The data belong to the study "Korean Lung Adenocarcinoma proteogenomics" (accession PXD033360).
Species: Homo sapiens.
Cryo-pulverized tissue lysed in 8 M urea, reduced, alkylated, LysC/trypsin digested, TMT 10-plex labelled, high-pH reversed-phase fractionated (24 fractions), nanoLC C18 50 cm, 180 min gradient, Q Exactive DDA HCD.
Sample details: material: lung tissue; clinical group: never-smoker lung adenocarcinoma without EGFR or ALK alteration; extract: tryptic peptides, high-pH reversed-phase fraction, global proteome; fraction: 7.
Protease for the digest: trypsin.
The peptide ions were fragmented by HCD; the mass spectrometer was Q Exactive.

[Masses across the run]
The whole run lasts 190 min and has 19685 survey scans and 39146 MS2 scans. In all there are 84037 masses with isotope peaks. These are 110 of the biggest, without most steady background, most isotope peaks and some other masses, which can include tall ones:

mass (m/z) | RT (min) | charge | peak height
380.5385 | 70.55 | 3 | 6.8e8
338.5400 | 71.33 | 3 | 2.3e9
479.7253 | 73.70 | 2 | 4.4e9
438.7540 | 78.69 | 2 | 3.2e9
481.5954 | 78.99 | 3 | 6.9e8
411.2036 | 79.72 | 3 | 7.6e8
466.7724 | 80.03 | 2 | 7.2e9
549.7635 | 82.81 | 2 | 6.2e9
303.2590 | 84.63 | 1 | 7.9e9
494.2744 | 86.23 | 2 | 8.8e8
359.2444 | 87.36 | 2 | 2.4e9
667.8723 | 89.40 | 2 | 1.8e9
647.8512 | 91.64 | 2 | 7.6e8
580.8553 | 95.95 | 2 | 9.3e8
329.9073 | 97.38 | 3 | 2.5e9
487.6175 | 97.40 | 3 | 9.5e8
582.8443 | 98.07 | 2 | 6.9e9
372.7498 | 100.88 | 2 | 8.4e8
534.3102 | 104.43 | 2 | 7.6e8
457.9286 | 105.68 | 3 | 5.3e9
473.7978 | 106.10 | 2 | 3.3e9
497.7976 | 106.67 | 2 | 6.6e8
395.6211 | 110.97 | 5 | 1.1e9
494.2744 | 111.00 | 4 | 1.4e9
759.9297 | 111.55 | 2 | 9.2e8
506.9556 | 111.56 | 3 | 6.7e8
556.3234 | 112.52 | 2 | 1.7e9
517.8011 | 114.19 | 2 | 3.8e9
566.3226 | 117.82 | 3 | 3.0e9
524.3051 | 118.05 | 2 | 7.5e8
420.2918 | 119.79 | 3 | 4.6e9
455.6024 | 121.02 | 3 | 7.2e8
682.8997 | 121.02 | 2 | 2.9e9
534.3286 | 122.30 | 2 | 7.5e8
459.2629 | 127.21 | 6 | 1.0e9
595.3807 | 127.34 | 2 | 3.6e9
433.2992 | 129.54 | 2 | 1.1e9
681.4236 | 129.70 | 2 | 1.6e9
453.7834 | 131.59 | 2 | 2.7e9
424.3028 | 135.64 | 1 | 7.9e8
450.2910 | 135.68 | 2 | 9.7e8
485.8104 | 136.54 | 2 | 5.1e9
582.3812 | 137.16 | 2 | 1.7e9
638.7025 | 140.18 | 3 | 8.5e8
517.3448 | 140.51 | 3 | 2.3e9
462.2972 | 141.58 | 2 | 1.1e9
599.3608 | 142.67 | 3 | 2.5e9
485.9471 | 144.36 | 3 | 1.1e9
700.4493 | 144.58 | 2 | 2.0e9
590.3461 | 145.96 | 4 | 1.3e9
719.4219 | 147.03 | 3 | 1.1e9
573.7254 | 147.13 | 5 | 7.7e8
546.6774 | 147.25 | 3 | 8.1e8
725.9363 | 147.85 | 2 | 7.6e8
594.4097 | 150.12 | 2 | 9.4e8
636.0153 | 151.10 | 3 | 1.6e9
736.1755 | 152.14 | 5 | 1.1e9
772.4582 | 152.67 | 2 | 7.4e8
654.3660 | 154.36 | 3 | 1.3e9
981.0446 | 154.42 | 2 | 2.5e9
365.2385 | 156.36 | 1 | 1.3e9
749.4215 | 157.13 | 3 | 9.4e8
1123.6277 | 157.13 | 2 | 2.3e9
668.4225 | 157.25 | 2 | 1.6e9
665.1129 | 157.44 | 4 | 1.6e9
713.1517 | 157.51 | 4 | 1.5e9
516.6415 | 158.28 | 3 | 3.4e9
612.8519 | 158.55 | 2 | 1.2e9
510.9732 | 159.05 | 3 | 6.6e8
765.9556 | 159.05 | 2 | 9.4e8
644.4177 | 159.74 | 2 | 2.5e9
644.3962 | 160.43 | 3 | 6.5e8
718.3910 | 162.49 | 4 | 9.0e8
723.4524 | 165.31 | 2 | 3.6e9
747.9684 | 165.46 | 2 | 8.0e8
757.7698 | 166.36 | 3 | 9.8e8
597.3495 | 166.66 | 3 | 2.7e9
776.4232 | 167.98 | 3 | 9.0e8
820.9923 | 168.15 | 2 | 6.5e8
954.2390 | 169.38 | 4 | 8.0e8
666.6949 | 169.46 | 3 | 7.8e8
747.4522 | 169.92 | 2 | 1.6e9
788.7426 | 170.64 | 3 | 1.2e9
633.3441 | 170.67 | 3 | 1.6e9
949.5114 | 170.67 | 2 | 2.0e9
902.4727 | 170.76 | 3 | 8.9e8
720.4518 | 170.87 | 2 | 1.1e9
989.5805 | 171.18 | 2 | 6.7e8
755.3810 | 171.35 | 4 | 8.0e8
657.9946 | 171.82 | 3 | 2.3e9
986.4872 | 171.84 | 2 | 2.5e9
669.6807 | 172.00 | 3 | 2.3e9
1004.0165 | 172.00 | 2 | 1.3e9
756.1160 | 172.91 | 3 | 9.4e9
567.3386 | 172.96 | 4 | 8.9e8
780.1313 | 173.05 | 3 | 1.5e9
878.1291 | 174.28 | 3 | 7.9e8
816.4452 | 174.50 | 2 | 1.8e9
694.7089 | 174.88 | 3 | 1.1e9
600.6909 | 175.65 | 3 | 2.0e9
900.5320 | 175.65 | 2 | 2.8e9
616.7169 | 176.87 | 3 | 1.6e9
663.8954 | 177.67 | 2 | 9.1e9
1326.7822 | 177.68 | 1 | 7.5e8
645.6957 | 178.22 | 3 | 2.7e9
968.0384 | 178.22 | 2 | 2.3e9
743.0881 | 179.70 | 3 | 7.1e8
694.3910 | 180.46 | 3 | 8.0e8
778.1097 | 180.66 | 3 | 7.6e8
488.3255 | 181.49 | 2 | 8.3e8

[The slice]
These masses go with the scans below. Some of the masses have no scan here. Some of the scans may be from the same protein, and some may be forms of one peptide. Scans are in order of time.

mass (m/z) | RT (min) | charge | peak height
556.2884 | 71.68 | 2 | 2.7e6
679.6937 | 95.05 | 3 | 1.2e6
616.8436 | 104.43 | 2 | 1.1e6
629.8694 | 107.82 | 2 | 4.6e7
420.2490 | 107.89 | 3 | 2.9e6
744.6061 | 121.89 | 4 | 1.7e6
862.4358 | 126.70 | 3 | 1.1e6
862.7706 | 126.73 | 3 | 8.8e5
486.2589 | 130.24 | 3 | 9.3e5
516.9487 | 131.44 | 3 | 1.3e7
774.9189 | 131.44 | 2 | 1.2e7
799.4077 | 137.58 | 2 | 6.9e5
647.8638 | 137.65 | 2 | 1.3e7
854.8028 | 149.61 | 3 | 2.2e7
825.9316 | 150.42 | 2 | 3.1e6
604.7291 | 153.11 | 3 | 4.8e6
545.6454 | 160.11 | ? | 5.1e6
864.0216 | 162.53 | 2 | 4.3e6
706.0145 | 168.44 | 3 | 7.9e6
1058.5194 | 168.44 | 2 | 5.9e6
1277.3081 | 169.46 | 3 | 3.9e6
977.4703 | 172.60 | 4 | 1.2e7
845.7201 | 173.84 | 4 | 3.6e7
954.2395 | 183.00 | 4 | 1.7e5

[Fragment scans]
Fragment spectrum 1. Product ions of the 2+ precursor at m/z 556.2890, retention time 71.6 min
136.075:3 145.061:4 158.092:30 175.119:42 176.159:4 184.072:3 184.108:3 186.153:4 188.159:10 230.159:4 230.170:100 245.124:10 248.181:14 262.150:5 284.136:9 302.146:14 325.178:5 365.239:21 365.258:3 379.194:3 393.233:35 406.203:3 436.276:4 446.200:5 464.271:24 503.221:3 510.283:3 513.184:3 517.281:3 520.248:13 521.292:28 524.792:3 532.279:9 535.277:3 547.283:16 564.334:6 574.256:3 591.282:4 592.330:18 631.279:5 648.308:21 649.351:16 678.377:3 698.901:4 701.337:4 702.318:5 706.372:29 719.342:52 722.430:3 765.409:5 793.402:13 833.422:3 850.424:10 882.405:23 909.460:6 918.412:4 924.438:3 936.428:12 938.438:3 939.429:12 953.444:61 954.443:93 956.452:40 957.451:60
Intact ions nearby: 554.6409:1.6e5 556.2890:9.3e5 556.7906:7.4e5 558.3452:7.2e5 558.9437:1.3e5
Best hit: [TMT6plex]-YAGAGGSGSR, very high
Protein: Keratin, type I cytoskeletal 18 (KRT18, P05783) (or a close relative)
Fragment ions: 175.119 = y1, 262.150 = y2, 406.203 = y4, 520.248 = y6, 591.282 = y7, 648.308 = y8, 719.342 = y9, 393.233 = b1, 464.271 = b2, 521.292 = b3, 592.330 = b4, 649.351 = b5, 706.372 = b6, 793.402 = b7, 850.424 = b8, 158.092 = y1-17, 245.124 = y2-17, 302.146 = y3-17, 446.200 = y5-17, 503.221 = y6-17, 574.256 = y7-17, 631.279 = y8-17, 701.337 = y9-18, 702.318 = y9-17, 365.239 = a1, 436.276 = a2, 564.334 = a4, 678.377 = a6, 765.409 = a7, 547.283 = parent-18^2, 145.061 = int. GS, 136.075 = Y immonium, 230.170 = whole tag

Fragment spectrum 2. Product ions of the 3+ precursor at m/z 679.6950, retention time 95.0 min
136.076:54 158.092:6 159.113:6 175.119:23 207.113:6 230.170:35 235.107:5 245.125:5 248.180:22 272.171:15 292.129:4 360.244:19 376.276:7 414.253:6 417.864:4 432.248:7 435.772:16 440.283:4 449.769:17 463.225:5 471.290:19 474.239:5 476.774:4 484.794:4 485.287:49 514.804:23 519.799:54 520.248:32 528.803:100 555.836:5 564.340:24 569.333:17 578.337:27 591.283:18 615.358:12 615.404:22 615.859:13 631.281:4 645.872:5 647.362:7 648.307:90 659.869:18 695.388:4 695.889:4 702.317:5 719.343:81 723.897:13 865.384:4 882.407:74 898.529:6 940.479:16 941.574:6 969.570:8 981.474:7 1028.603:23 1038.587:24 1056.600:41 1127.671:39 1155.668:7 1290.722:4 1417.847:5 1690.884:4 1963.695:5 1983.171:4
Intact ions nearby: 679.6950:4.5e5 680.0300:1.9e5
Relative to scan 1, the neutral mass is about 925.50 Da heavier. The peaks in common include that scan's y1, y6, y7, y8 and y9.
Best hit: [TMT6plex]-ARPVSSAASVYAGAGGSGSR, very high
Protein: Keratin, type I cytoskeletal 18 (KRT18, P05783) (or a close relative)
Fragment ions: 175.119 = y1, 463.225 = y5, 520.248 = y6, 591.283 = y7, 648.307 = y8, 719.343 = y9, 882.407 = y10, 981.474 = y11, 414.253 = b6^2, 898.529 = b7, 449.769 = b7^2, 969.570 = b8, 485.287 = b8^2, 1056.600 = b9, 528.803 = b9^2, 1155.668 = b10, 578.337 = b10^2, 659.869 = b11^2, 695.388 = b12^2, 723.897 = b13^2, 158.092 = y1-17, 245.125 = y2-17, 631.281 = y8-17, 702.317 = y9-17, 865.384 = y10-17, 440.283 = b2-17, 476.774 = b8-17^2, 1038.587 = b9-18, 519.799 = b9-18^2, 569.333 = b10-18^2, 941.574 = a8, 1028.603 = a9, 1127.671 = a10, 207.113 = int. YA-28, 235.107 = int. YA, 292.129 = int. YAG, 136.076 = Y immonium, 230.170 = whole tag, 695.889 = b12^2 13C

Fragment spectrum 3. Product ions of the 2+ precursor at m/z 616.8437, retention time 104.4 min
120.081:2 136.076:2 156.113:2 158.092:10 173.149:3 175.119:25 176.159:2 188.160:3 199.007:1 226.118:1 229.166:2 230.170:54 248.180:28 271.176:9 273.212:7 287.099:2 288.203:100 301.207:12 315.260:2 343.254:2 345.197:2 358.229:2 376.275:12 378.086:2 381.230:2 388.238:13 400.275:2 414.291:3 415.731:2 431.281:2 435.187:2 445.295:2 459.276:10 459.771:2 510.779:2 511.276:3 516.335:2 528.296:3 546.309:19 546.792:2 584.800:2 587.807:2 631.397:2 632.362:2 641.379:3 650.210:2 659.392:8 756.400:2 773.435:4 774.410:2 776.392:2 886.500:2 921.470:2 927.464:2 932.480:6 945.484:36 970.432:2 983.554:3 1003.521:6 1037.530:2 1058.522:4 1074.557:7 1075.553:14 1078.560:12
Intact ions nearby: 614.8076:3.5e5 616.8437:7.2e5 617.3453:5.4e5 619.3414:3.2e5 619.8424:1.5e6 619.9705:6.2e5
Best hit: [TMT6plex]-ASASLNGDLR, very high
Protein: Ubiquitin carboxyl-terminal hydrolase 34 (USP34, Q70CQ2)
Fragment ions: 175.119 = y1, 288.203 = y2, 774.410 = y7, 932.480 = y9, 301.207 = b1, 388.238 = b2, 459.276 = b3, 546.309 = b4, 659.392 = b5, 773.435 = b6, 945.484 = b8, 158.092 = y1-17, 271.176 = y2-17, 528.296 = b4-18, 641.379 = b5-18, 927.464 = b8-18, 273.212 = a1, 431.281 = a3, 631.397 = a5, 287.099 = int. NGD, 230.170 = whole tag

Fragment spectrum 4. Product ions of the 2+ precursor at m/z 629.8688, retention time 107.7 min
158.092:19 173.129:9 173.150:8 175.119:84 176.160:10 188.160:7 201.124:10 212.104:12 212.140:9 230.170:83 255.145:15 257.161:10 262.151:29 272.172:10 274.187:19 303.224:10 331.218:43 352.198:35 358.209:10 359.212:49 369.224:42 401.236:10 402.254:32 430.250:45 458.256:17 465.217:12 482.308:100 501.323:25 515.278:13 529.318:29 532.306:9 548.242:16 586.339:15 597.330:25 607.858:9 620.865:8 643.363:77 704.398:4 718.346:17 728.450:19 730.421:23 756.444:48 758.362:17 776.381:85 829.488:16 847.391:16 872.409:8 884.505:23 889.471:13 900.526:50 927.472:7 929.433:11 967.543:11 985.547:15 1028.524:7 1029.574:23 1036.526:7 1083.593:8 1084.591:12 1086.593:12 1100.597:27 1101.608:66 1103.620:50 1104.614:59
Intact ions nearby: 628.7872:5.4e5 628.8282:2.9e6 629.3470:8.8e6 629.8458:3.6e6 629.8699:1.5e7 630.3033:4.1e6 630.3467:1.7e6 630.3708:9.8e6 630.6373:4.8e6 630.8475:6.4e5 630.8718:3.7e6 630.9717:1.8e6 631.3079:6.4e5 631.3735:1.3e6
Best hit: [TMT6plex]-EAVGGLQTVR, very high
Protein: Antigen peptide transporter 2 (TAP2, Q03519)
Fragment ions: 175.119 = y1, 274.187 = y2, 730.421 = y7, 829.488 = y8, 900.526 = y9, 359.212 = b1, 430.250 = b2, 529.318 = b3, 586.339 = b4, 643.363 = b5, 756.444 = b6, 884.505 = b7, 985.547 = b8, 158.092 = y1-17, 257.161 = y2-17, 358.209 = y3-17, 967.543 = b8-18, 331.218 = a1, 402.254 = a2, 501.323 = a3, 728.450 = a6, 620.865 = parent-18^2, 173.129 = int. TV-28, 201.124 = int. TV, 230.170 = whole tag
Probable second peptide in the scan: [TMT6plex]-TAVC[Carbamidomethyl]DIPPR (2+, m/z 629.35): 272.172 = y2, 369.224 = y3, 482.308 = y4, 776.381 = b5, 889.471 = b6, 927.472 = y8

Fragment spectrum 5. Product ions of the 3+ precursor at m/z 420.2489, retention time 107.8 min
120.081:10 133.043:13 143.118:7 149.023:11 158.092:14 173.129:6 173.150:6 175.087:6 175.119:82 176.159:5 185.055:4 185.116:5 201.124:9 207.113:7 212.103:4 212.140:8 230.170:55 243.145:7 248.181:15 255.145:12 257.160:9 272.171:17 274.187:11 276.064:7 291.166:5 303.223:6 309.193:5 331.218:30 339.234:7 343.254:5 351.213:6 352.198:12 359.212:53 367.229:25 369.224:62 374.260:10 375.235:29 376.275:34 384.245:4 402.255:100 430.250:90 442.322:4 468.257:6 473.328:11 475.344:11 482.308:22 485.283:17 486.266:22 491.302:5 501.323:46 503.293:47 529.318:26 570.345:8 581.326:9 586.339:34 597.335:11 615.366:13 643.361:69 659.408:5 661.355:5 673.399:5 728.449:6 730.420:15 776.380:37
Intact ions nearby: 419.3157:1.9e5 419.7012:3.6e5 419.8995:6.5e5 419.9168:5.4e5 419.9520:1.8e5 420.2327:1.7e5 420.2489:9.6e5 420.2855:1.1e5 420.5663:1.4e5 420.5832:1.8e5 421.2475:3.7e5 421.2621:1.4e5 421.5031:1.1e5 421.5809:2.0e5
The same neutral mass as scan 4, in a different charge state and at about the same time. Shared peaks include that scan's b1, b2, b3, b4, b5, y1, y2 and y7.
Best hit: [TMT6plex]-EAVGGLQTVR, very high
Protein: Antigen peptide transporter 2 (TAP2, Q03519)
Fragment ions: 175.119 = y1, 274.187 = y2, 375.235 = y3, 503.293 = y4, 673.399 = y6, 730.420 = y7, 359.212 = b1, 430.250 = b2, 529.318 = b3, 586.339 = b4, 643.361 = b5, 158.092 = y1-17, 257.160 = y2-17, 485.283 = y4-18, 486.266 = y4-17, 243.145 = y4-18^2, 331.218 = a1, 402.255 = a2, 501.323 = a3, 615.366 = a5, 173.129 = int. TV-28, 201.124 = int. TV, 230.170 = whole tag

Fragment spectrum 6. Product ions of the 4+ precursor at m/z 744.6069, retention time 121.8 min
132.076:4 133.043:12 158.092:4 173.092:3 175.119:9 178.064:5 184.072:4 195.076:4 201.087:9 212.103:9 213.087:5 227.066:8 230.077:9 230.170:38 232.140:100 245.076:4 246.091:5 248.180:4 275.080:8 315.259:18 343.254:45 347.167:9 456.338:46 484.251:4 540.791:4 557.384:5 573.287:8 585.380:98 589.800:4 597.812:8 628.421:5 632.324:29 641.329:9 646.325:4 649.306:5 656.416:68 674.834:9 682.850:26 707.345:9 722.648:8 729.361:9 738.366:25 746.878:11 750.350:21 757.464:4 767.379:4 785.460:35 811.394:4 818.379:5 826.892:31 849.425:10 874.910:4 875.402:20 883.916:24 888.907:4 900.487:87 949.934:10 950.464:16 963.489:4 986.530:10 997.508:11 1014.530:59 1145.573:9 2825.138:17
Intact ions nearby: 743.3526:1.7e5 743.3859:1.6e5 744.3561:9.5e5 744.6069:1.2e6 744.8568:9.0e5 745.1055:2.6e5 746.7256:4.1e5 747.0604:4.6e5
Best hit: [TMT6plex]-LIEAEDNMNC[Carbamidomethyl]QM[Oxidation]SNITVTYRDGR, high
Protein: Small nuclear ribonucleoprotein Sm D3 (SNRPD3, P62318)
Fragment ions: 175.119 = y1, 232.140 = y2, 347.167 = y3, 767.379 = y6, 484.251 = y8^2, 540.791 = y9^2, 597.812 = y10^2, 641.329 = y11^2, 343.254 = b1, 456.338 = b2, 585.380 = b3, 656.416 = b4, 785.460 = b5, 900.487 = b6, 1014.530 = b7, 1145.573 = b8, 158.092 = y1-17, 649.306 = y5-17, 750.350 = y6-17, 849.425 = y7-17, 950.464 = y8-17, 632.324 = y11-18^2, 997.508 = b7-17, 315.259 = a1, 557.384 = a3, 628.421 = a4, 757.464 = a5, 986.530 = a7, 173.092 = int. EA-28, 201.087 = int. EA, 227.066 = int. ED-18, 230.077 = int. DN, 245.076 = int. ED, 246.091 = int. NM, 275.080 = int. NC[Carbamidomethyl], 133.043 = C(cam) immonium, 230.170 = whole tag

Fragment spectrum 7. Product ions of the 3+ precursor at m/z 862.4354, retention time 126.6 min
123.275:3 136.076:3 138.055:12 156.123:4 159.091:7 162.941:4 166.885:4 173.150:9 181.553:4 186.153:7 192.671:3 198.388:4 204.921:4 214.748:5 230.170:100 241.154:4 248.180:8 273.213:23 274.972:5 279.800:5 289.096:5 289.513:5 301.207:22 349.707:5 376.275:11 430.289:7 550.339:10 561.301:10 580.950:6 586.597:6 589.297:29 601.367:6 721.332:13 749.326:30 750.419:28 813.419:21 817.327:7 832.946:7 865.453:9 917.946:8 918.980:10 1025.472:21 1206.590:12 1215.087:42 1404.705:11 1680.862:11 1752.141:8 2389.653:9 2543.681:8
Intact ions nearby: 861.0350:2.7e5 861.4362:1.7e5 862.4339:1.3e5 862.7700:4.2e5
Best hit: [TMT6plex]-AC[Carbamidomethyl]GAC[Carbamidomethyl]PLWGK[TMT6plex]C[Carbamidomethyl]DAESSK[TMT6plex] at M+1, very high
Protein: Complement component C7 (C7, P10643)
Fragment ions: 376.275 = y1, 550.339 = y3, 750.419 = y5, 865.453 = y6, 1025.472 = y7, 813.419 = y10^2, 301.207 = b1, 589.297 = b4, 749.326 = b5, 917.946 = b12^2, 273.213 = a1, 561.301 = a4, 721.332 = a5, 289.096 = int. C[Carbamidomethyl]GA, 601.367 = int. WGK[TMT6plex], 159.091 = W immonium, 230.170 = whole tag

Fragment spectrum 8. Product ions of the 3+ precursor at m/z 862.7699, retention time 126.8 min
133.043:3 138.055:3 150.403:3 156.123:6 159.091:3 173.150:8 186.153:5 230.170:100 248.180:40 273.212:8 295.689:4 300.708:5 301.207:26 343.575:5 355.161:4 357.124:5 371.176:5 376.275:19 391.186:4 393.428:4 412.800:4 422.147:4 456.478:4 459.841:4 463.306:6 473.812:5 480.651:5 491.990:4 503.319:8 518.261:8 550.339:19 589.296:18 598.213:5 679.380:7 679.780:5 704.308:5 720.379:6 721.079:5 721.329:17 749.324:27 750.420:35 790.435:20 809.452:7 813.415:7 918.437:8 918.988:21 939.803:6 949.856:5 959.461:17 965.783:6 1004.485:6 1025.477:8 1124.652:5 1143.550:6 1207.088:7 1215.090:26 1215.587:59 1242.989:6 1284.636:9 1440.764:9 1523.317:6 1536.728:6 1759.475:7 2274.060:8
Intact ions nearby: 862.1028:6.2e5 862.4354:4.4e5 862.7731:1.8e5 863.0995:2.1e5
Best hit: [TMT6plex]-AC[Carbamidomethyl]GAC[Carbamidomethyl]PLWGK[TMT6plex]C[Carbamidomethyl]DAESSK[TMT6plex] at M+2, very high
Protein: Complement component C7 (C7, P10643)
Fragment ions: 376.275 = y1, 463.306 = y2, 550.339 = y3, 679.380 = y4, 750.420 = y5, 1025.477 = y7, 720.379 = y9^2, 813.415 = y10^2, 301.207 = b1, 518.261 = b3, 589.296 = b4, 749.324 = b5, 959.461 = b7, 273.212 = a1, 721.329 = a5, 371.176 = int. C[Carbamidomethyl]PL, 133.043 = C(cam) immonium, 159.091 = W immonium, 230.170 = whole tag

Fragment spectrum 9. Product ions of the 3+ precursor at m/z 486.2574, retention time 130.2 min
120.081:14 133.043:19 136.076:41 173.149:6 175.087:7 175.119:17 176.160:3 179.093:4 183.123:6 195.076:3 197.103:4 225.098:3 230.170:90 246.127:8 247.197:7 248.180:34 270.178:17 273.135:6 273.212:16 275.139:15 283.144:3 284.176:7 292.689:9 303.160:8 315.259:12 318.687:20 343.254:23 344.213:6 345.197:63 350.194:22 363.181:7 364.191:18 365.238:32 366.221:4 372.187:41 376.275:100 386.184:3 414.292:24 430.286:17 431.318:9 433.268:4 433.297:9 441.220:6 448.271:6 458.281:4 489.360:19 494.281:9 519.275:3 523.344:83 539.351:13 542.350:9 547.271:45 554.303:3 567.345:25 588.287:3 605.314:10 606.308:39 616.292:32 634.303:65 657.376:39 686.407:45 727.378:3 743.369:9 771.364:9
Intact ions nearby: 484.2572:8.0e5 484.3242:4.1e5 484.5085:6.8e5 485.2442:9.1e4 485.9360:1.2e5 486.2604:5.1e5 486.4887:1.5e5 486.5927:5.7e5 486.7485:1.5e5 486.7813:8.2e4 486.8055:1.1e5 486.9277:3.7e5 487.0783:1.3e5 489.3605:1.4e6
Best hit: [TMT6plex]-DW[Oxidation]SHYFK[TMT6plex], high
Protein: Keratin, type I cytoskeletal 18 (KRT18, P05783) (or a close relative)
Fragment ions: 376.275 = y1, 523.344 = y2, 686.407 = y3, 345.197 = b1, 547.271 = b2, 634.303 = b3, 771.364 = b4, 386.184 = b4^2, 616.292 = b3-18, 519.275 = a2, 606.308 = a3, 743.369 = a4, 197.103 = int. SH-28, 225.098 = int. SH, 120.081 = F immonium, 136.076 = Y immonium, 230.170 = whole tag

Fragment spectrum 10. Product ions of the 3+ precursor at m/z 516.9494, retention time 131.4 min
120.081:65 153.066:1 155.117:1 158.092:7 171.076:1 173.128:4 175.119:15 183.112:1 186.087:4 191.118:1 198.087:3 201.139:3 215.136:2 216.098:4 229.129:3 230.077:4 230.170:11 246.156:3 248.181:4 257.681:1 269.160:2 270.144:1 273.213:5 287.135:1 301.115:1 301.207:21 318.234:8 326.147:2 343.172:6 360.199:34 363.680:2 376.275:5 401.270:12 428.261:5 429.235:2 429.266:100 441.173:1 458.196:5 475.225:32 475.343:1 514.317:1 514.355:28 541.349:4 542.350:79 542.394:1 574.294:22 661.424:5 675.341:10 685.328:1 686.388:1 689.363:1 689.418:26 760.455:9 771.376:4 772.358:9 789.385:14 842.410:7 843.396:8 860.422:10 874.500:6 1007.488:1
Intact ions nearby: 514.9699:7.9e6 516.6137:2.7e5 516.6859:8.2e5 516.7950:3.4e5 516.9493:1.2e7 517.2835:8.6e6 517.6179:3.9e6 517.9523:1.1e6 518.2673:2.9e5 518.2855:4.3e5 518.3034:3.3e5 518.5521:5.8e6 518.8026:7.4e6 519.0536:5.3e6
Best hit: [TMT6plex]-AQIFANTVDNAR, very high
Protein: Keratin, type I cytoskeletal 18 (KRT18, P05783) (or a close relative)
Fragment ions: 175.119 = y1, 246.156 = y2, 360.199 = y3, 475.225 = y4, 574.294 = y5, 675.341 = y6, 789.385 = y7, 860.422 = y8, 1007.488 = y9, 301.207 = b1, 429.266 = b2, 542.350 = b3, 689.418 = b4, 760.455 = b5, 874.500 = b6, 158.092 = y1-17, 229.129 = y2-17, 343.172 = y3-17, 458.196 = y4-17, 771.376 = y7-18, 772.358 = y7-17, 842.410 = y8-18, 843.396 = y8-17, 273.213 = a1, 401.270 = a2, 514.355 = a3, 661.424 = a4, 186.087 = int. AN, 198.087 = int. NT-18, 216.098 = int. NT, 230.077 = int. DN, 287.135 = int. ANT, 301.115 = int. DNA, 120.081 = F immonium, 230.170 = whole tag

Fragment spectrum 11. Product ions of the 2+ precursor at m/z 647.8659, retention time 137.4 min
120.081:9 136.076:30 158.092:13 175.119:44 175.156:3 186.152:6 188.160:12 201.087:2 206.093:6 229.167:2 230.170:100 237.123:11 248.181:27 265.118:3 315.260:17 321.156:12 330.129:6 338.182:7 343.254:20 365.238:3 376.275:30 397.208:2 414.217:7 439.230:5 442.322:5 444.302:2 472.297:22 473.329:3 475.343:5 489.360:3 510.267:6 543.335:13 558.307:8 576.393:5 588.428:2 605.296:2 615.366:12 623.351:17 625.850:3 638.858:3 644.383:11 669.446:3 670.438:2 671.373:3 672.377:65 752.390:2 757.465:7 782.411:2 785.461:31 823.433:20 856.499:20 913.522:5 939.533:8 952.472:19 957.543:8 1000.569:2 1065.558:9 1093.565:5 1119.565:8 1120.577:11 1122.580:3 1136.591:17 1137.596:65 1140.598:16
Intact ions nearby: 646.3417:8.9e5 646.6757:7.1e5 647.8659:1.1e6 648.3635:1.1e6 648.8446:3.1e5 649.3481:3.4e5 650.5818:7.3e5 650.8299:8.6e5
Best hit: [TMT6plex]-LEAEIATYR, very high
Protein: Keratin, type I cytoskeletal 18 (KRT18, P05783) (or a close relative)
Fragment ions: 175.119 = y1, 338.182 = y2, 439.230 = y3, 510.267 = y4, 623.351 = y5, 752.390 = y6, 823.433 = y7, 952.472 = y8, 343.254 = b1, 472.297 = b2, 543.335 = b3, 672.377 = b4, 785.461 = b5, 856.499 = b6, 957.543 = b7, 158.092 = y1-17, 321.156 = y2-17, 939.533 = b7-18, 315.260 = a1, 444.302 = a2, 644.383 = a4, 757.465 = a5, 638.858 = parent-18^2, 201.087 = int. EA, 237.123 = int. TY-28, 265.118 = int. TY, 330.129 = int. EAE, 136.076 = Y immonium, 230.170 = whole tag

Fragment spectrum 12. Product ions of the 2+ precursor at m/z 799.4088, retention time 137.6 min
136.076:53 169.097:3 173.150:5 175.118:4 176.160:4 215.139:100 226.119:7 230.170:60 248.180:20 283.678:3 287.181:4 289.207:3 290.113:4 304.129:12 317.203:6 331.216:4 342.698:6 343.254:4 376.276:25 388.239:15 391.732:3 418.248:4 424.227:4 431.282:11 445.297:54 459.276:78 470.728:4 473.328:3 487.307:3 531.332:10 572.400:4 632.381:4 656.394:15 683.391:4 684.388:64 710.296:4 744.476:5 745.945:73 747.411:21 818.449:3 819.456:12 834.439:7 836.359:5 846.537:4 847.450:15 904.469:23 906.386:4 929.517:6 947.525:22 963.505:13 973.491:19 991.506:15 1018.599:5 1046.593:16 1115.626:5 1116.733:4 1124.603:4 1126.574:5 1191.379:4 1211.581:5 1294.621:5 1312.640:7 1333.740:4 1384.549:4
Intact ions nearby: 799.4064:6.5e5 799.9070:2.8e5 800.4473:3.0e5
Best hit: [TMT6plex]-TGAPQYGSYGTAPV, very high
Protein: Pre-mRNA 3'-end-processing factor FIP1 (FIP1L1, Q6UN15)
Fragment ions: 215.139 = y2, 331.216 = b1, 388.239 = b2, 459.276 = b3, 684.388 = b5, 847.450 = b6, 904.469 = b7, 991.506 = b8, 1211.581 = b10, 1312.640 = b11, 973.491 = b8-18, 1294.621 = b11-18, 431.282 = a3, 656.394 = a5, 819.456 = a6, 963.505 = a8, 169.097 = int. AP, 226.119 = int. PQ, 136.076 = Y immonium, 230.170 = whole tag

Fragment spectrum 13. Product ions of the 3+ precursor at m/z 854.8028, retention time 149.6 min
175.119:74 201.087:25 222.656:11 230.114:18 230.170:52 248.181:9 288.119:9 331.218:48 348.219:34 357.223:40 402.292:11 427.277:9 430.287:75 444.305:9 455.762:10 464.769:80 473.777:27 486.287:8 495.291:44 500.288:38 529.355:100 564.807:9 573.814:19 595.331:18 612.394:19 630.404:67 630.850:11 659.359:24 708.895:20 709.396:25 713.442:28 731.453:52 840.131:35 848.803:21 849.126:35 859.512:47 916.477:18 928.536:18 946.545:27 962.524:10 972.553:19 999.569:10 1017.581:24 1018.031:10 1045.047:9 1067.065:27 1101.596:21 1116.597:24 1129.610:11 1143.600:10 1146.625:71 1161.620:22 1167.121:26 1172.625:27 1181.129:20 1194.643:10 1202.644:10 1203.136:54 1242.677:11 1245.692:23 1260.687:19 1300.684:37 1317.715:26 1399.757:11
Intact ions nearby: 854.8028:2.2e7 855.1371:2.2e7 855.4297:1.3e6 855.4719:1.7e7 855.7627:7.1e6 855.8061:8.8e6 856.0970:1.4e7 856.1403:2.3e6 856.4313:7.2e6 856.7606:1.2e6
Best hit: [TMT6plex]-TVVTTQSAEVGAAETTLTELRR, very high
Protein: Keratin, type I cytoskeletal 18 (KRT18, P05783) (or a close relative)
Fragment ions: 175.119 = y1, 444.305 = y3, 222.656 = y3^2, 495.291 = y8^2, 595.331 = y10^2, 1260.687 = y11, 630.850 = y11^2, 1317.715 = y12, 659.359 = y12^2, 708.895 = y13^2, 916.477 = y17^2, 1067.065 = y20^2, 1116.597 = y21^2, 331.218 = b1, 430.287 = b2, 529.355 = b3, 630.404 = b4, 731.453 = b5, 859.512 = b6, 946.545 = b7, 1017.581 = b8, 1146.625 = b9, 1245.692 = b10, 1194.643 = b21^2, 427.277 = y3-17, 972.553 = y8-17, 486.287 = y8-18^2, 1101.596 = y9-17, 1172.625 = y10-17, 1242.677 = y11-18, 1300.684 = y12-17, 1399.757 = y13-17, 612.394 = b4-18, 713.442 = b5-18, 928.536 = b7-18, 999.569 = b8-18, 402.292 = a2, 848.803 = parent-18^3, 849.126 = parent-17^3, 201.087 = int. AE, 230.114 = int. TQ, 288.119 = int. SAE, 230.170 = whole tag, 709.396 = y13^2 13C

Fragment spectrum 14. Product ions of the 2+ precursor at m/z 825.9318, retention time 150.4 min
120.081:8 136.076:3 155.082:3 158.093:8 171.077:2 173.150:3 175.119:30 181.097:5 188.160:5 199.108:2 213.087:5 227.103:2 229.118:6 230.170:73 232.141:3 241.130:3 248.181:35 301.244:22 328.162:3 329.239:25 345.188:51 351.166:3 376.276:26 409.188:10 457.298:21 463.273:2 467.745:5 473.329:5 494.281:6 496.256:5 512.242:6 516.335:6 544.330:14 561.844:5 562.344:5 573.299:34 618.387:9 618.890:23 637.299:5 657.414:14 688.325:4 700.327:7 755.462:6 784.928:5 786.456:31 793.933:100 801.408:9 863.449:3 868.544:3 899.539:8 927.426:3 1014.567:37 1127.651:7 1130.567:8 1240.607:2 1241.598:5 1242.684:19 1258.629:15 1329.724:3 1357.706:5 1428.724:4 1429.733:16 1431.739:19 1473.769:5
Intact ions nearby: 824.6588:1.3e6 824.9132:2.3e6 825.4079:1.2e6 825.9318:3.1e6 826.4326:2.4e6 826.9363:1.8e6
Best hit: [TMT6plex]-VQSLEIDLDSM[Oxidation]R, very high
Protein: Keratin, type I cytoskeletal 18 (KRT18, P05783) (or a close relative)
Fragment ions: 175.119 = y1, 409.188 = y3, 637.299 = y5, 329.239 = b1, 457.298 = b2, 544.330 = b3, 657.414 = b4, 786.456 = b5, 899.539 = b6, 1014.567 = b7, 1127.651 = b8, 1242.684 = b9, 158.093 = y1-17, 345.188 = y3-64, 573.299 = y5-64, 688.325 = y6-64, 801.408 = y7-64, 1130.567 = y10-64, 1258.629 = y11-64, 301.244 = a1, 516.335 = a3, 793.933 = parent-64^2, 230.170 = whole tag

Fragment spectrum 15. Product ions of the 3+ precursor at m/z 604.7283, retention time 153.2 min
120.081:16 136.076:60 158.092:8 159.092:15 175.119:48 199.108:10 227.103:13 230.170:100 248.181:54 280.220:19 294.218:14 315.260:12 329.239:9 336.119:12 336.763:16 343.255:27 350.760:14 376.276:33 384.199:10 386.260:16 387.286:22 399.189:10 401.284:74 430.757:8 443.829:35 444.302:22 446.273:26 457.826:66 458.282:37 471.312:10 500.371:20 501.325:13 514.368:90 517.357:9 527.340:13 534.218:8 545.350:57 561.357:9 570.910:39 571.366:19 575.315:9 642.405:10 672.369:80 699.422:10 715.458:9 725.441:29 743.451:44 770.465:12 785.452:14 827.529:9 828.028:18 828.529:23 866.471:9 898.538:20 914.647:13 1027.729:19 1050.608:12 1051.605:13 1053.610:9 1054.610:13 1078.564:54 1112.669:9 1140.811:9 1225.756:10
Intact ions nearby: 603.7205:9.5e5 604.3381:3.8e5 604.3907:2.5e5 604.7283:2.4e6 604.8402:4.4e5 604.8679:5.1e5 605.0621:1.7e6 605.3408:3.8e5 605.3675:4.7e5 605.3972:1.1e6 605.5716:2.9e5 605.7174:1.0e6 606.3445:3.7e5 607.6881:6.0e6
Best hit: [TMT6plex]-K[TMT6plex]LTLLIPETAVR, very high
Protein: Ubiquitin carboxyl-terminal hydrolase 34 (USP34, Q70CQ2)
Fragment ions: 175.119 = y1, 446.273 = y4, 575.315 = y5, 672.369 = y6, 785.452 = y7, 898.538 = y8, 1112.669 = y10, 1225.756 = y11, 294.218 = b1^2, 350.760 = b2^2, 401.284 = b3^2, 914.647 = b4, 457.826 = b4^2, 1027.729 = b5, 514.368 = b5^2, 1140.811 = b6, 570.910 = b6^2, 158.092 = y1-17, 399.189 = int. PETA, 230.170 = whole tag

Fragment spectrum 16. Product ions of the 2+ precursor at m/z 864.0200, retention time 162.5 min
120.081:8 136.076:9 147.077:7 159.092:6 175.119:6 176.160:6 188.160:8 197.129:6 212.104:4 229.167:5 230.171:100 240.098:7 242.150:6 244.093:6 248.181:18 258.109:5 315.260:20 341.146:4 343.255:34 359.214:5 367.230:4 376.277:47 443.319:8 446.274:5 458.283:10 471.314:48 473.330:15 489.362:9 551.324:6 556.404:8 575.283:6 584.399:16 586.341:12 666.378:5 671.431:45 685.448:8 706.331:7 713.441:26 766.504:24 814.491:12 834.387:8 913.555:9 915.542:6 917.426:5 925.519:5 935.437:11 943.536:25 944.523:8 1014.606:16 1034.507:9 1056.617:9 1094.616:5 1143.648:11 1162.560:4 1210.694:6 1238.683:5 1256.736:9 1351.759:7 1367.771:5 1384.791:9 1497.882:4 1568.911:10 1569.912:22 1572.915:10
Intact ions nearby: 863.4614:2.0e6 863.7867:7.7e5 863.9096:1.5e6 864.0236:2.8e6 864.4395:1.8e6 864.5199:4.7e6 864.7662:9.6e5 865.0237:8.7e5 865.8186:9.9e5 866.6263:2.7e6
Best hit: [TMT6plex]-LQLETEIE[Dehydrated]ALK[TMT6plex], high
Protein: Keratin, type I cytoskeletal 18 (KRT18, P05783) (or a close relative)
Fragment ions: 376.277 = y1, 489.362 = y2, 671.431 = y4, 913.555 = y6, 1014.606 = y7, 1143.648 = y8, 1256.736 = y9, 1384.791 = y10, 343.255 = b1, 471.314 = b2, 584.399 = b3, 713.441 = b4, 814.491 = b5, 943.536 = b6, 1056.617 = b7, 1238.683 = b9, 1351.759 = b10, 766.504 = y5-18, 1367.771 = y10-17, 925.519 = b6-18, 315.260 = a1, 443.319 = a2, 556.404 = a3, 685.448 = a4, 915.542 = a6, 1210.694 = a9, 242.150 = int. QL, 230.171 = whole tag

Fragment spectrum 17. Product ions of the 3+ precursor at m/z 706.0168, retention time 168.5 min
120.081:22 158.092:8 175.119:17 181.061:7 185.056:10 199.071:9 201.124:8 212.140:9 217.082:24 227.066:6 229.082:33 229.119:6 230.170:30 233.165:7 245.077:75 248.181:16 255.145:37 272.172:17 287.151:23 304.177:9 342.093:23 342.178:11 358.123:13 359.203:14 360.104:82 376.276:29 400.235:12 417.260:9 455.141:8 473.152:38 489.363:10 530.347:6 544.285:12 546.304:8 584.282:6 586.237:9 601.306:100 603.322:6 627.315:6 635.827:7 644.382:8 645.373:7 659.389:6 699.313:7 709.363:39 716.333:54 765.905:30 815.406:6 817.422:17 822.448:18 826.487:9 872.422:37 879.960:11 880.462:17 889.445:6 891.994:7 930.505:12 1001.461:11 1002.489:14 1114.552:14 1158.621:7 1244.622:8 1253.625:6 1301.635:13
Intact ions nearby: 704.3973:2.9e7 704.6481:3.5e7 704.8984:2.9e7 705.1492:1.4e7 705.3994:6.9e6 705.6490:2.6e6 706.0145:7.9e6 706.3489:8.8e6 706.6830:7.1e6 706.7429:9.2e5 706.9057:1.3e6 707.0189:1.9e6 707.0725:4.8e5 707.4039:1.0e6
Best hit: [Acetyl]-ADEDLIFRLEGVDGGQSPR, very high
Protein: Eukaryotic elongation factor 2 kinase (EEF2K, O00418)
Fragment ions: 175.119 = y1, 272.172 = y2, 359.203 = y3, 544.285 = y5, 601.306 = y6, 716.333 = y7, 815.406 = y8, 872.422 = y9, 1001.461 = y10, 1114.552 = y11, 635.827 = y12^2, 709.363 = y13^2, 765.905 = y14^2, 822.448 = y15^2, 879.960 = y16^2, 229.082 = b2, 358.123 = b3, 473.152 = b4, 586.237 = b5, 699.313 = b6, 1002.489 = b8, 1244.622 = b10, 1301.635 = b11, 158.092 = y1-17, 255.145 = y2-17, 342.178 = y3-17, 584.282 = y6-17, 1253.625 = y12-17, 627.315 = y12-17^2, 455.141 = b4-18, 201.124 = int. DL-28, 217.082 = int. DE-28, 227.066 = int. DE-18, 229.119 = int. DL, 245.077 = int. DE, 304.177 = int. FR, 342.093 = int. DED-18, 360.104 = int. DED, 417.260 = int. IFR, 530.347 = int. LIFR, 546.304 = int. FRLE, 120.081 = F immonium, 880.462 = y16^2 13C

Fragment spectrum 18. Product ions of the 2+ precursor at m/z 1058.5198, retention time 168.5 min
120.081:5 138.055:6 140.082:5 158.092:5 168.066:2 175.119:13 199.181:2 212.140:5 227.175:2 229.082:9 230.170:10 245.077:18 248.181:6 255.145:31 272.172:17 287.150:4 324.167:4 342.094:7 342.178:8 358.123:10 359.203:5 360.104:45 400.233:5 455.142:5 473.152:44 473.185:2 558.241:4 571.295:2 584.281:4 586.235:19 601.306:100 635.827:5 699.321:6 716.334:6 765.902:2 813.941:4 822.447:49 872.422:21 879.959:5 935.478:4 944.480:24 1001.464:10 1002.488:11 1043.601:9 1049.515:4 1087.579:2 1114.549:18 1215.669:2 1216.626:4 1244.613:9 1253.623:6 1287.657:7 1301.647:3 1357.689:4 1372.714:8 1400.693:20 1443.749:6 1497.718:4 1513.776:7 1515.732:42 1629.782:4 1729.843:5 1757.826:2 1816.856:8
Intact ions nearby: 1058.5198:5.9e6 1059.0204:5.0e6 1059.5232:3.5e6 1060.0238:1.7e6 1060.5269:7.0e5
The same neutral mass as scan 17, in a different charge state and at about the same time. Recurring here: that scan's y7, y9, y10, y11, y12^2, y14^2, y15^2 and y16^2.
Best hit: [Acetyl]-ADEDLIFRLEGVDGGQSPR, very high
Protein: Eukaryotic elongation factor 2 kinase (EEF2K, O00418)
Fragment ions: 175.119 = y1, 272.172 = y2, 359.203 = y3, 601.306 = y6, 716.334 = y7, 872.422 = y9, 1001.464 = y10, 1114.549 = y11, 635.827 = y12^2, 765.902 = y14^2, 822.447 = y15^2, 879.959 = y16^2, 944.480 = y17^2, 229.082 = b2, 358.123 = b3, 473.152 = b4, 586.235 = b5, 699.321 = b6, 1002.488 = b8, 1244.613 = b10, 1301.647 = b11, 1400.693 = b12, 1515.732 = b13, 1629.782 = b15, 1757.826 = b16, 158.092 = y1-17, 255.145 = y2-17, 342.178 = y3-17, 584.281 = y6-17, 1253.623 = y12-17, 1513.776 = y14-17, 935.478 = y17-18^2, 455.142 = b4-18, 1497.718 = b13-18, 558.241 = a5, 1216.626 = a10, 1372.714 = a12, 1729.843 = a16, 1049.515 = parent-18^2, 199.181 = int. LI-28, 227.175 = int. LI, 245.077 = int. DE, 342.094 = int. DED-18, 360.104 = int. DED, 473.185 = int. DEDL, 120.081 = F immonium

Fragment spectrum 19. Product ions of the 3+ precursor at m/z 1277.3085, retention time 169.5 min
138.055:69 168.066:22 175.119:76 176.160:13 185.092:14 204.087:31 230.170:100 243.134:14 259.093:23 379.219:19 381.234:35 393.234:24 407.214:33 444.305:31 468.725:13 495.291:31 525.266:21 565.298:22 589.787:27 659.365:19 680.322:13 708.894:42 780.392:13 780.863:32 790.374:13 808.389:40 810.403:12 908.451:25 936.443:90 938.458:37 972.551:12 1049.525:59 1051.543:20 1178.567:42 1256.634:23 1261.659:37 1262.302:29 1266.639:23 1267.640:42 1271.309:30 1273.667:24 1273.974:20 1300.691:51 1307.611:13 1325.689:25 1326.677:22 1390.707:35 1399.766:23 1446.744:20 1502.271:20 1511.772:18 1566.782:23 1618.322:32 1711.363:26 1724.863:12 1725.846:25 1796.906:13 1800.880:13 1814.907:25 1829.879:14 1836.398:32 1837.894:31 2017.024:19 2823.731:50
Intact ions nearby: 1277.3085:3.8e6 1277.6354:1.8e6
Best hit: [TMT6plex]-YW[Oxidation]SQQIEESTTVVTTQSAEVGAAETTLTELRR, low
Protein: Keratin, type I cytoskeletal 18 (KRT18, P05783) (or a close relative), if the peptide is right
Fragment ions: 175.119 = y1, 444.305 = y3, 495.291 = y8^2, 659.365 = y12^2, 708.894 = y13^2, 1325.689 = y25^2, 1446.744 = y27^2, 1618.322 = y30^2, 393.234 = b1, 810.403 = b4, 938.458 = b5, 1051.543 = b6, 1796.906 = b13, 972.551 = y8-17, 1300.691 = y12-17, 1399.766 = y13-17, 2017.024 = y19-17, 1502.271 = y28-17^2, 1271.309 = parent-18^3, 230.170 = whole tag

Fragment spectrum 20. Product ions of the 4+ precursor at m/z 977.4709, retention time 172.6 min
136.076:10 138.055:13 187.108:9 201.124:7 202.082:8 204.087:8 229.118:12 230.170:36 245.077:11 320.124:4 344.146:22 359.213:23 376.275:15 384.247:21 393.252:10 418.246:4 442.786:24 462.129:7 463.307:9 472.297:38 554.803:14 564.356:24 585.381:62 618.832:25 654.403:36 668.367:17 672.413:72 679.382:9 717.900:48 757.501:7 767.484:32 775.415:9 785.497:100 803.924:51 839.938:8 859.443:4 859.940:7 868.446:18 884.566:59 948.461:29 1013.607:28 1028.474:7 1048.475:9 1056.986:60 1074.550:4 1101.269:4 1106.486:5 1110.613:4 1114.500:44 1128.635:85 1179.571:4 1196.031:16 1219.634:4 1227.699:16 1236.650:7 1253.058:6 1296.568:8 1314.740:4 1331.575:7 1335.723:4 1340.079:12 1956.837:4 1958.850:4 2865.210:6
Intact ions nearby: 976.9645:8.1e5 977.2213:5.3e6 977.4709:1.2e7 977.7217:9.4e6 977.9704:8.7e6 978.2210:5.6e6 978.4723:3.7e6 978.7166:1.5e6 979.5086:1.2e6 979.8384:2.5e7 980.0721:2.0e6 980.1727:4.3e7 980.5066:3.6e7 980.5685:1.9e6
Best hit: [TMT6plex]-ELISLVEDVSSNYDGC[Carbamidomethyl]C[Carbamidomethyl]EGDVVQC[Carbamidomethyl]IRDTSK[TMT6plex] at M+1, very high
Protein: Afamin (AFM, P43652)
Fragment ions: 376.275 = y1, 463.307 = y2, 564.356 = y3, 679.382 = y4, 418.246 = y5^2, 554.803 = y7^2, 1236.650 = y8, 618.832 = y8^2, 1335.723 = y9, 668.367 = y9^2, 717.900 = y10^2, 775.415 = y11^2, 803.924 = y12^2, 868.446 = y13^2, 948.461 = y14^2, 1028.474 = y15^2, 1056.986 = y16^2, 1114.500 = y17^2, 1196.031 = y18^2, 1253.058 = y19^2, 1296.568 = y20^2, 1340.079 = y21^2, 359.213 = b1, 472.297 = b2, 585.381 = b3, 672.413 = b4, 785.497 = b5, 884.566 = b6, 1013.607 = b7, 1128.635 = b8, 1227.699 = b9, 1314.740 = b10, 1219.634 = y8-17, 859.443 = y13-18^2, 859.940 = y13-17^2, 1048.475 = y16-17^2, 1331.575 = y21-17^2, 654.403 = b4-18, 767.484 = b5-18, 757.501 = a5, 187.108 = int. VS, 201.124 = int. IS, 202.082 = int. SN, 229.118 = int. VE, 245.077 = int. ED, 344.146 = int. VED, 462.129 = int. C[Carbamidomethyl]EGD, 136.076 = Y immonium, 230.170 = whole tag

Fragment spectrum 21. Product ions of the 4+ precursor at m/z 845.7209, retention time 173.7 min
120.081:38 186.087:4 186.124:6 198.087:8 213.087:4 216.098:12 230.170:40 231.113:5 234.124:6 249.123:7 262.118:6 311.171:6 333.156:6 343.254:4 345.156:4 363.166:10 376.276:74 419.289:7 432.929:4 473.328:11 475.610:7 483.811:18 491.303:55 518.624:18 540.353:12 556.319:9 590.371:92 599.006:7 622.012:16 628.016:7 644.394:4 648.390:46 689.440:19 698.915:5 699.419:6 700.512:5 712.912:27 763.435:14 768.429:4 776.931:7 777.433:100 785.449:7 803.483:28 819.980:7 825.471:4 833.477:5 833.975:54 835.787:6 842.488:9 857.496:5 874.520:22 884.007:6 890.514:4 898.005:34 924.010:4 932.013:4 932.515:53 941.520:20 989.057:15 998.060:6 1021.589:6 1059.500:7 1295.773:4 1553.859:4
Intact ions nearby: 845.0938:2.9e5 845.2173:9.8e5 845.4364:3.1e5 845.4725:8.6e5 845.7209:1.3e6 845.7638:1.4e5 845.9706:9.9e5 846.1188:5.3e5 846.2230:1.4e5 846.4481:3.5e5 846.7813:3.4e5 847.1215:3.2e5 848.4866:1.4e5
Best hit: [TMT6plex]-LK[TMT6plex]HELTDEELQSLFTNFANVVDK[TMT6plex] at M+2, very high
Protein: Afamin (AFM, P43652)
Fragment ions: 376.276 = y1, 491.303 = y2, 590.371 = y3, 689.440 = y4, 803.483 = y5, 874.520 = y6, 1021.589 = y7, 343.254 = b1, 700.512 = b2, 419.289 = b3^2, 483.811 = b4^2, 540.353 = b5^2, 1295.773 = b7, 648.390 = b7^2, 712.912 = b8^2, 475.610 = b8^3, 1553.859 = b9, 777.433 = b9^2, 518.624 = b9^3, 833.975 = b10^2, 556.319 = b10^3, 898.005 = b11^2, 599.006 = b11^3, 941.520 = b12^2, 628.016 = b12^3, 998.060 = b13^2, 857.496 = y6-17, 768.429 = b9-18^2, 932.515 = b12-18^2, 989.057 = b13-18^2, 186.087 = int. AN, 198.087 = int. QS-18, 216.098 = int. QS, 231.113 = int. FT-18, 234.124 = int. NF-28, 249.123 = int. FT, 262.118 = int. NF, 333.156 = int. NFA, 345.156 = int. FTN-18, 363.166 = int. FTN, 120.081 = F immonium, 230.170 = whole tag

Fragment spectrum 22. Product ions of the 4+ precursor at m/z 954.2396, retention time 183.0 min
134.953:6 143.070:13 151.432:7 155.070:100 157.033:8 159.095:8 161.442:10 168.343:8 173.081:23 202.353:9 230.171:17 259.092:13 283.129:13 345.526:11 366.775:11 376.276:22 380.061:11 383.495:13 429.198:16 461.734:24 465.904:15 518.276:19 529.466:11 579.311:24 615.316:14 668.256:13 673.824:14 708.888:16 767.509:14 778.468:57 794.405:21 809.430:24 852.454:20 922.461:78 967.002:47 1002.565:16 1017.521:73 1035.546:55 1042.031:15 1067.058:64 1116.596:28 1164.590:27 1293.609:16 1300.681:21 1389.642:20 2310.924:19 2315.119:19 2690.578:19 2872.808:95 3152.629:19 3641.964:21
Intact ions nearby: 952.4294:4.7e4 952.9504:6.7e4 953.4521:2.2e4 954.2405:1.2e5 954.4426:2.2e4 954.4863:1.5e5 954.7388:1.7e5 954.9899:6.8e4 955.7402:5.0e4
Relative to scan 13, the neutral mass is about 1251.54 Da heavier. The peaks in common include that scan's y13^2, y20^2 and y21^2.
Best hit: [TMT6plex]-YWSQQIEESTTVVTTQSAEVGAAETTLTELRR, high
Protein: Keratin, type I cytoskeletal 18 (KRT18, P05783) (or a close relative)
Fragment ions: 708.888 = y13^2, 852.454 = y16^2, 967.002 = y18^2, 1017.521 = y19^2, 1067.058 = y20^2, 1116.596 = y21^2, 579.311 = b2, 794.405 = b4, 922.461 = b5, 1035.546 = b6, 1164.590 = b7, 1300.681 = y12-17, 230.171 = whole tag

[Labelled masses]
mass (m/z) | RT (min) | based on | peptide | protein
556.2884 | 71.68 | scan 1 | [TMT6plex]-YAGAGGSGSR | KRT18 (or a close relative)
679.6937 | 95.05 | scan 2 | [TMT6plex]-ARPVSSAASVYAGAGGSGSR | KRT18 (or a close relative)
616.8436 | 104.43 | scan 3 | [TMT6plex]-ASASLNGDLR | USP34
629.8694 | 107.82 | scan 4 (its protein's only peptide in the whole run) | [TMT6plex]-EAVGGLQTVR | TAP2 (rests on one peptide)
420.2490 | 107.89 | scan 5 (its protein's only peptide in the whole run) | [TMT6plex]-EAVGGLQTVR | TAP2 (rests on one peptide)
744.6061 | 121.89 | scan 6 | [TMT6plex]-LIEAEDNMNC[Carbamidomethyl]QM[Oxidation]SNITVTYRDGR | SNRPD3
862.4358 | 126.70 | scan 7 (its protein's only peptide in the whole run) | [TMT6plex]-AC[Carbamidomethyl]GAC[Carbamidomethyl]PLWGK[TMT6plex]C[Carbamidomethyl]DAESSK[TMT6plex] at M+1 | C7 (rests on one peptide)
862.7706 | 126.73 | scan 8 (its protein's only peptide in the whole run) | [TMT6plex]-AC[Carbamidomethyl]GAC[Carbamidomethyl]PLWGK[TMT6plex]C[Carbamidomethyl]DAESSK[TMT6plex] at M+2 | C7 (rests on one peptide)
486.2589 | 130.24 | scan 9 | [TMT6plex]-DW[Oxidation]SHYFK[TMT6plex] | KRT18 (or a close relative)
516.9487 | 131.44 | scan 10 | [TMT6plex]-AQIFANTVDNAR | KRT18 (or a close relative)
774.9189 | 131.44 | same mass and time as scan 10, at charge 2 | [TMT6plex]-AQIFANTVDNAR | KRT18 (or a close relative)
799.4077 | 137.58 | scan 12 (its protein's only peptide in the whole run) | [TMT6plex]-TGAPQYGSYGTAPV | FIP1L1 (rests on one peptide)
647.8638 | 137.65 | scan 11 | [TMT6plex]-LEAEIATYR | KRT18 (or a close relative)
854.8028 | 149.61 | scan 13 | [TMT6plex]-TVVTTQSAEVGAAETTLTELRR | KRT18 (or a close relative)
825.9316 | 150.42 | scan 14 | [TMT6plex]-VQSLEIDLDSM[Oxidation]R | KRT18 (or a close relative)
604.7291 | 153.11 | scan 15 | [TMT6plex]-K[TMT6plex]LTLLIPETAVR | USP34
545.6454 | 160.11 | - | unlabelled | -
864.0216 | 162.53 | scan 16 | [TMT6plex]-LQLETEIE[Dehydrated]ALK[TMT6plex] | KRT18 (or a close relative)
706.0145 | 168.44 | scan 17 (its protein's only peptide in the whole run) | [Acetyl]-ADEDLIFRLEGVDGGQSPR | EEF2K (rests on one peptide)
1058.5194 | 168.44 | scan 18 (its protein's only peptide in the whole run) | [Acetyl]-ADEDLIFRLEGVDGGQSPR | EEF2K (rests on one peptide)
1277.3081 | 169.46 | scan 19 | [TMT6plex]-YW[Oxidation]SQQIEESTTVVTTQSAEVGAAETTLTELRR (only a guess) | KRT18 (or a close relative), if the peptide is right
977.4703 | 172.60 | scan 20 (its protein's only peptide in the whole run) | [TMT6plex]-ELISLVEDVSSNYDGC[Carbamidomethyl]C[Carbamidomethyl]EGDVVQC[Carbamidomethyl]IRDTSK[TMT6plex] at M+1 | AFM (rests on one peptide)
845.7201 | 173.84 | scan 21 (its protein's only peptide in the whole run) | [TMT6plex]-LK[TMT6plex]HELTDEELQSLFTNFANVVDK[TMT6plex] at M+2 | AFM (rests on one peptide)
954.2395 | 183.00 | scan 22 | [TMT6plex]-YWSQQIEESTTVVTTQSAEVGAAETTLTELRR | KRT18 (or a close relative)

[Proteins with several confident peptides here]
- Scans 1, 2, 9, 10, 11, 13, 14, 16 and 22: 9 peptides of Keratin, type I cytoskeletal 18 (KRT18, P05783). These scans cover residues 26-45, 125-131, 138-149, 197-207, 270-301, 303-314 and 373-381 of its 430 residues. Scan 19 may belong here too.
- Scans 3 and 15: 2 peptides of Ubiquitin carboxyl-terminal hydrolase 34 (USP34, Q70CQ2). These scans cover residues 1659-1670 and 3285-3294 of its 3546 residues.
- Scans 20 and 21: 2 peptides of Afamin (AFM, P43652). These scans cover residues 254-283 and 557-579 of its 599 residues.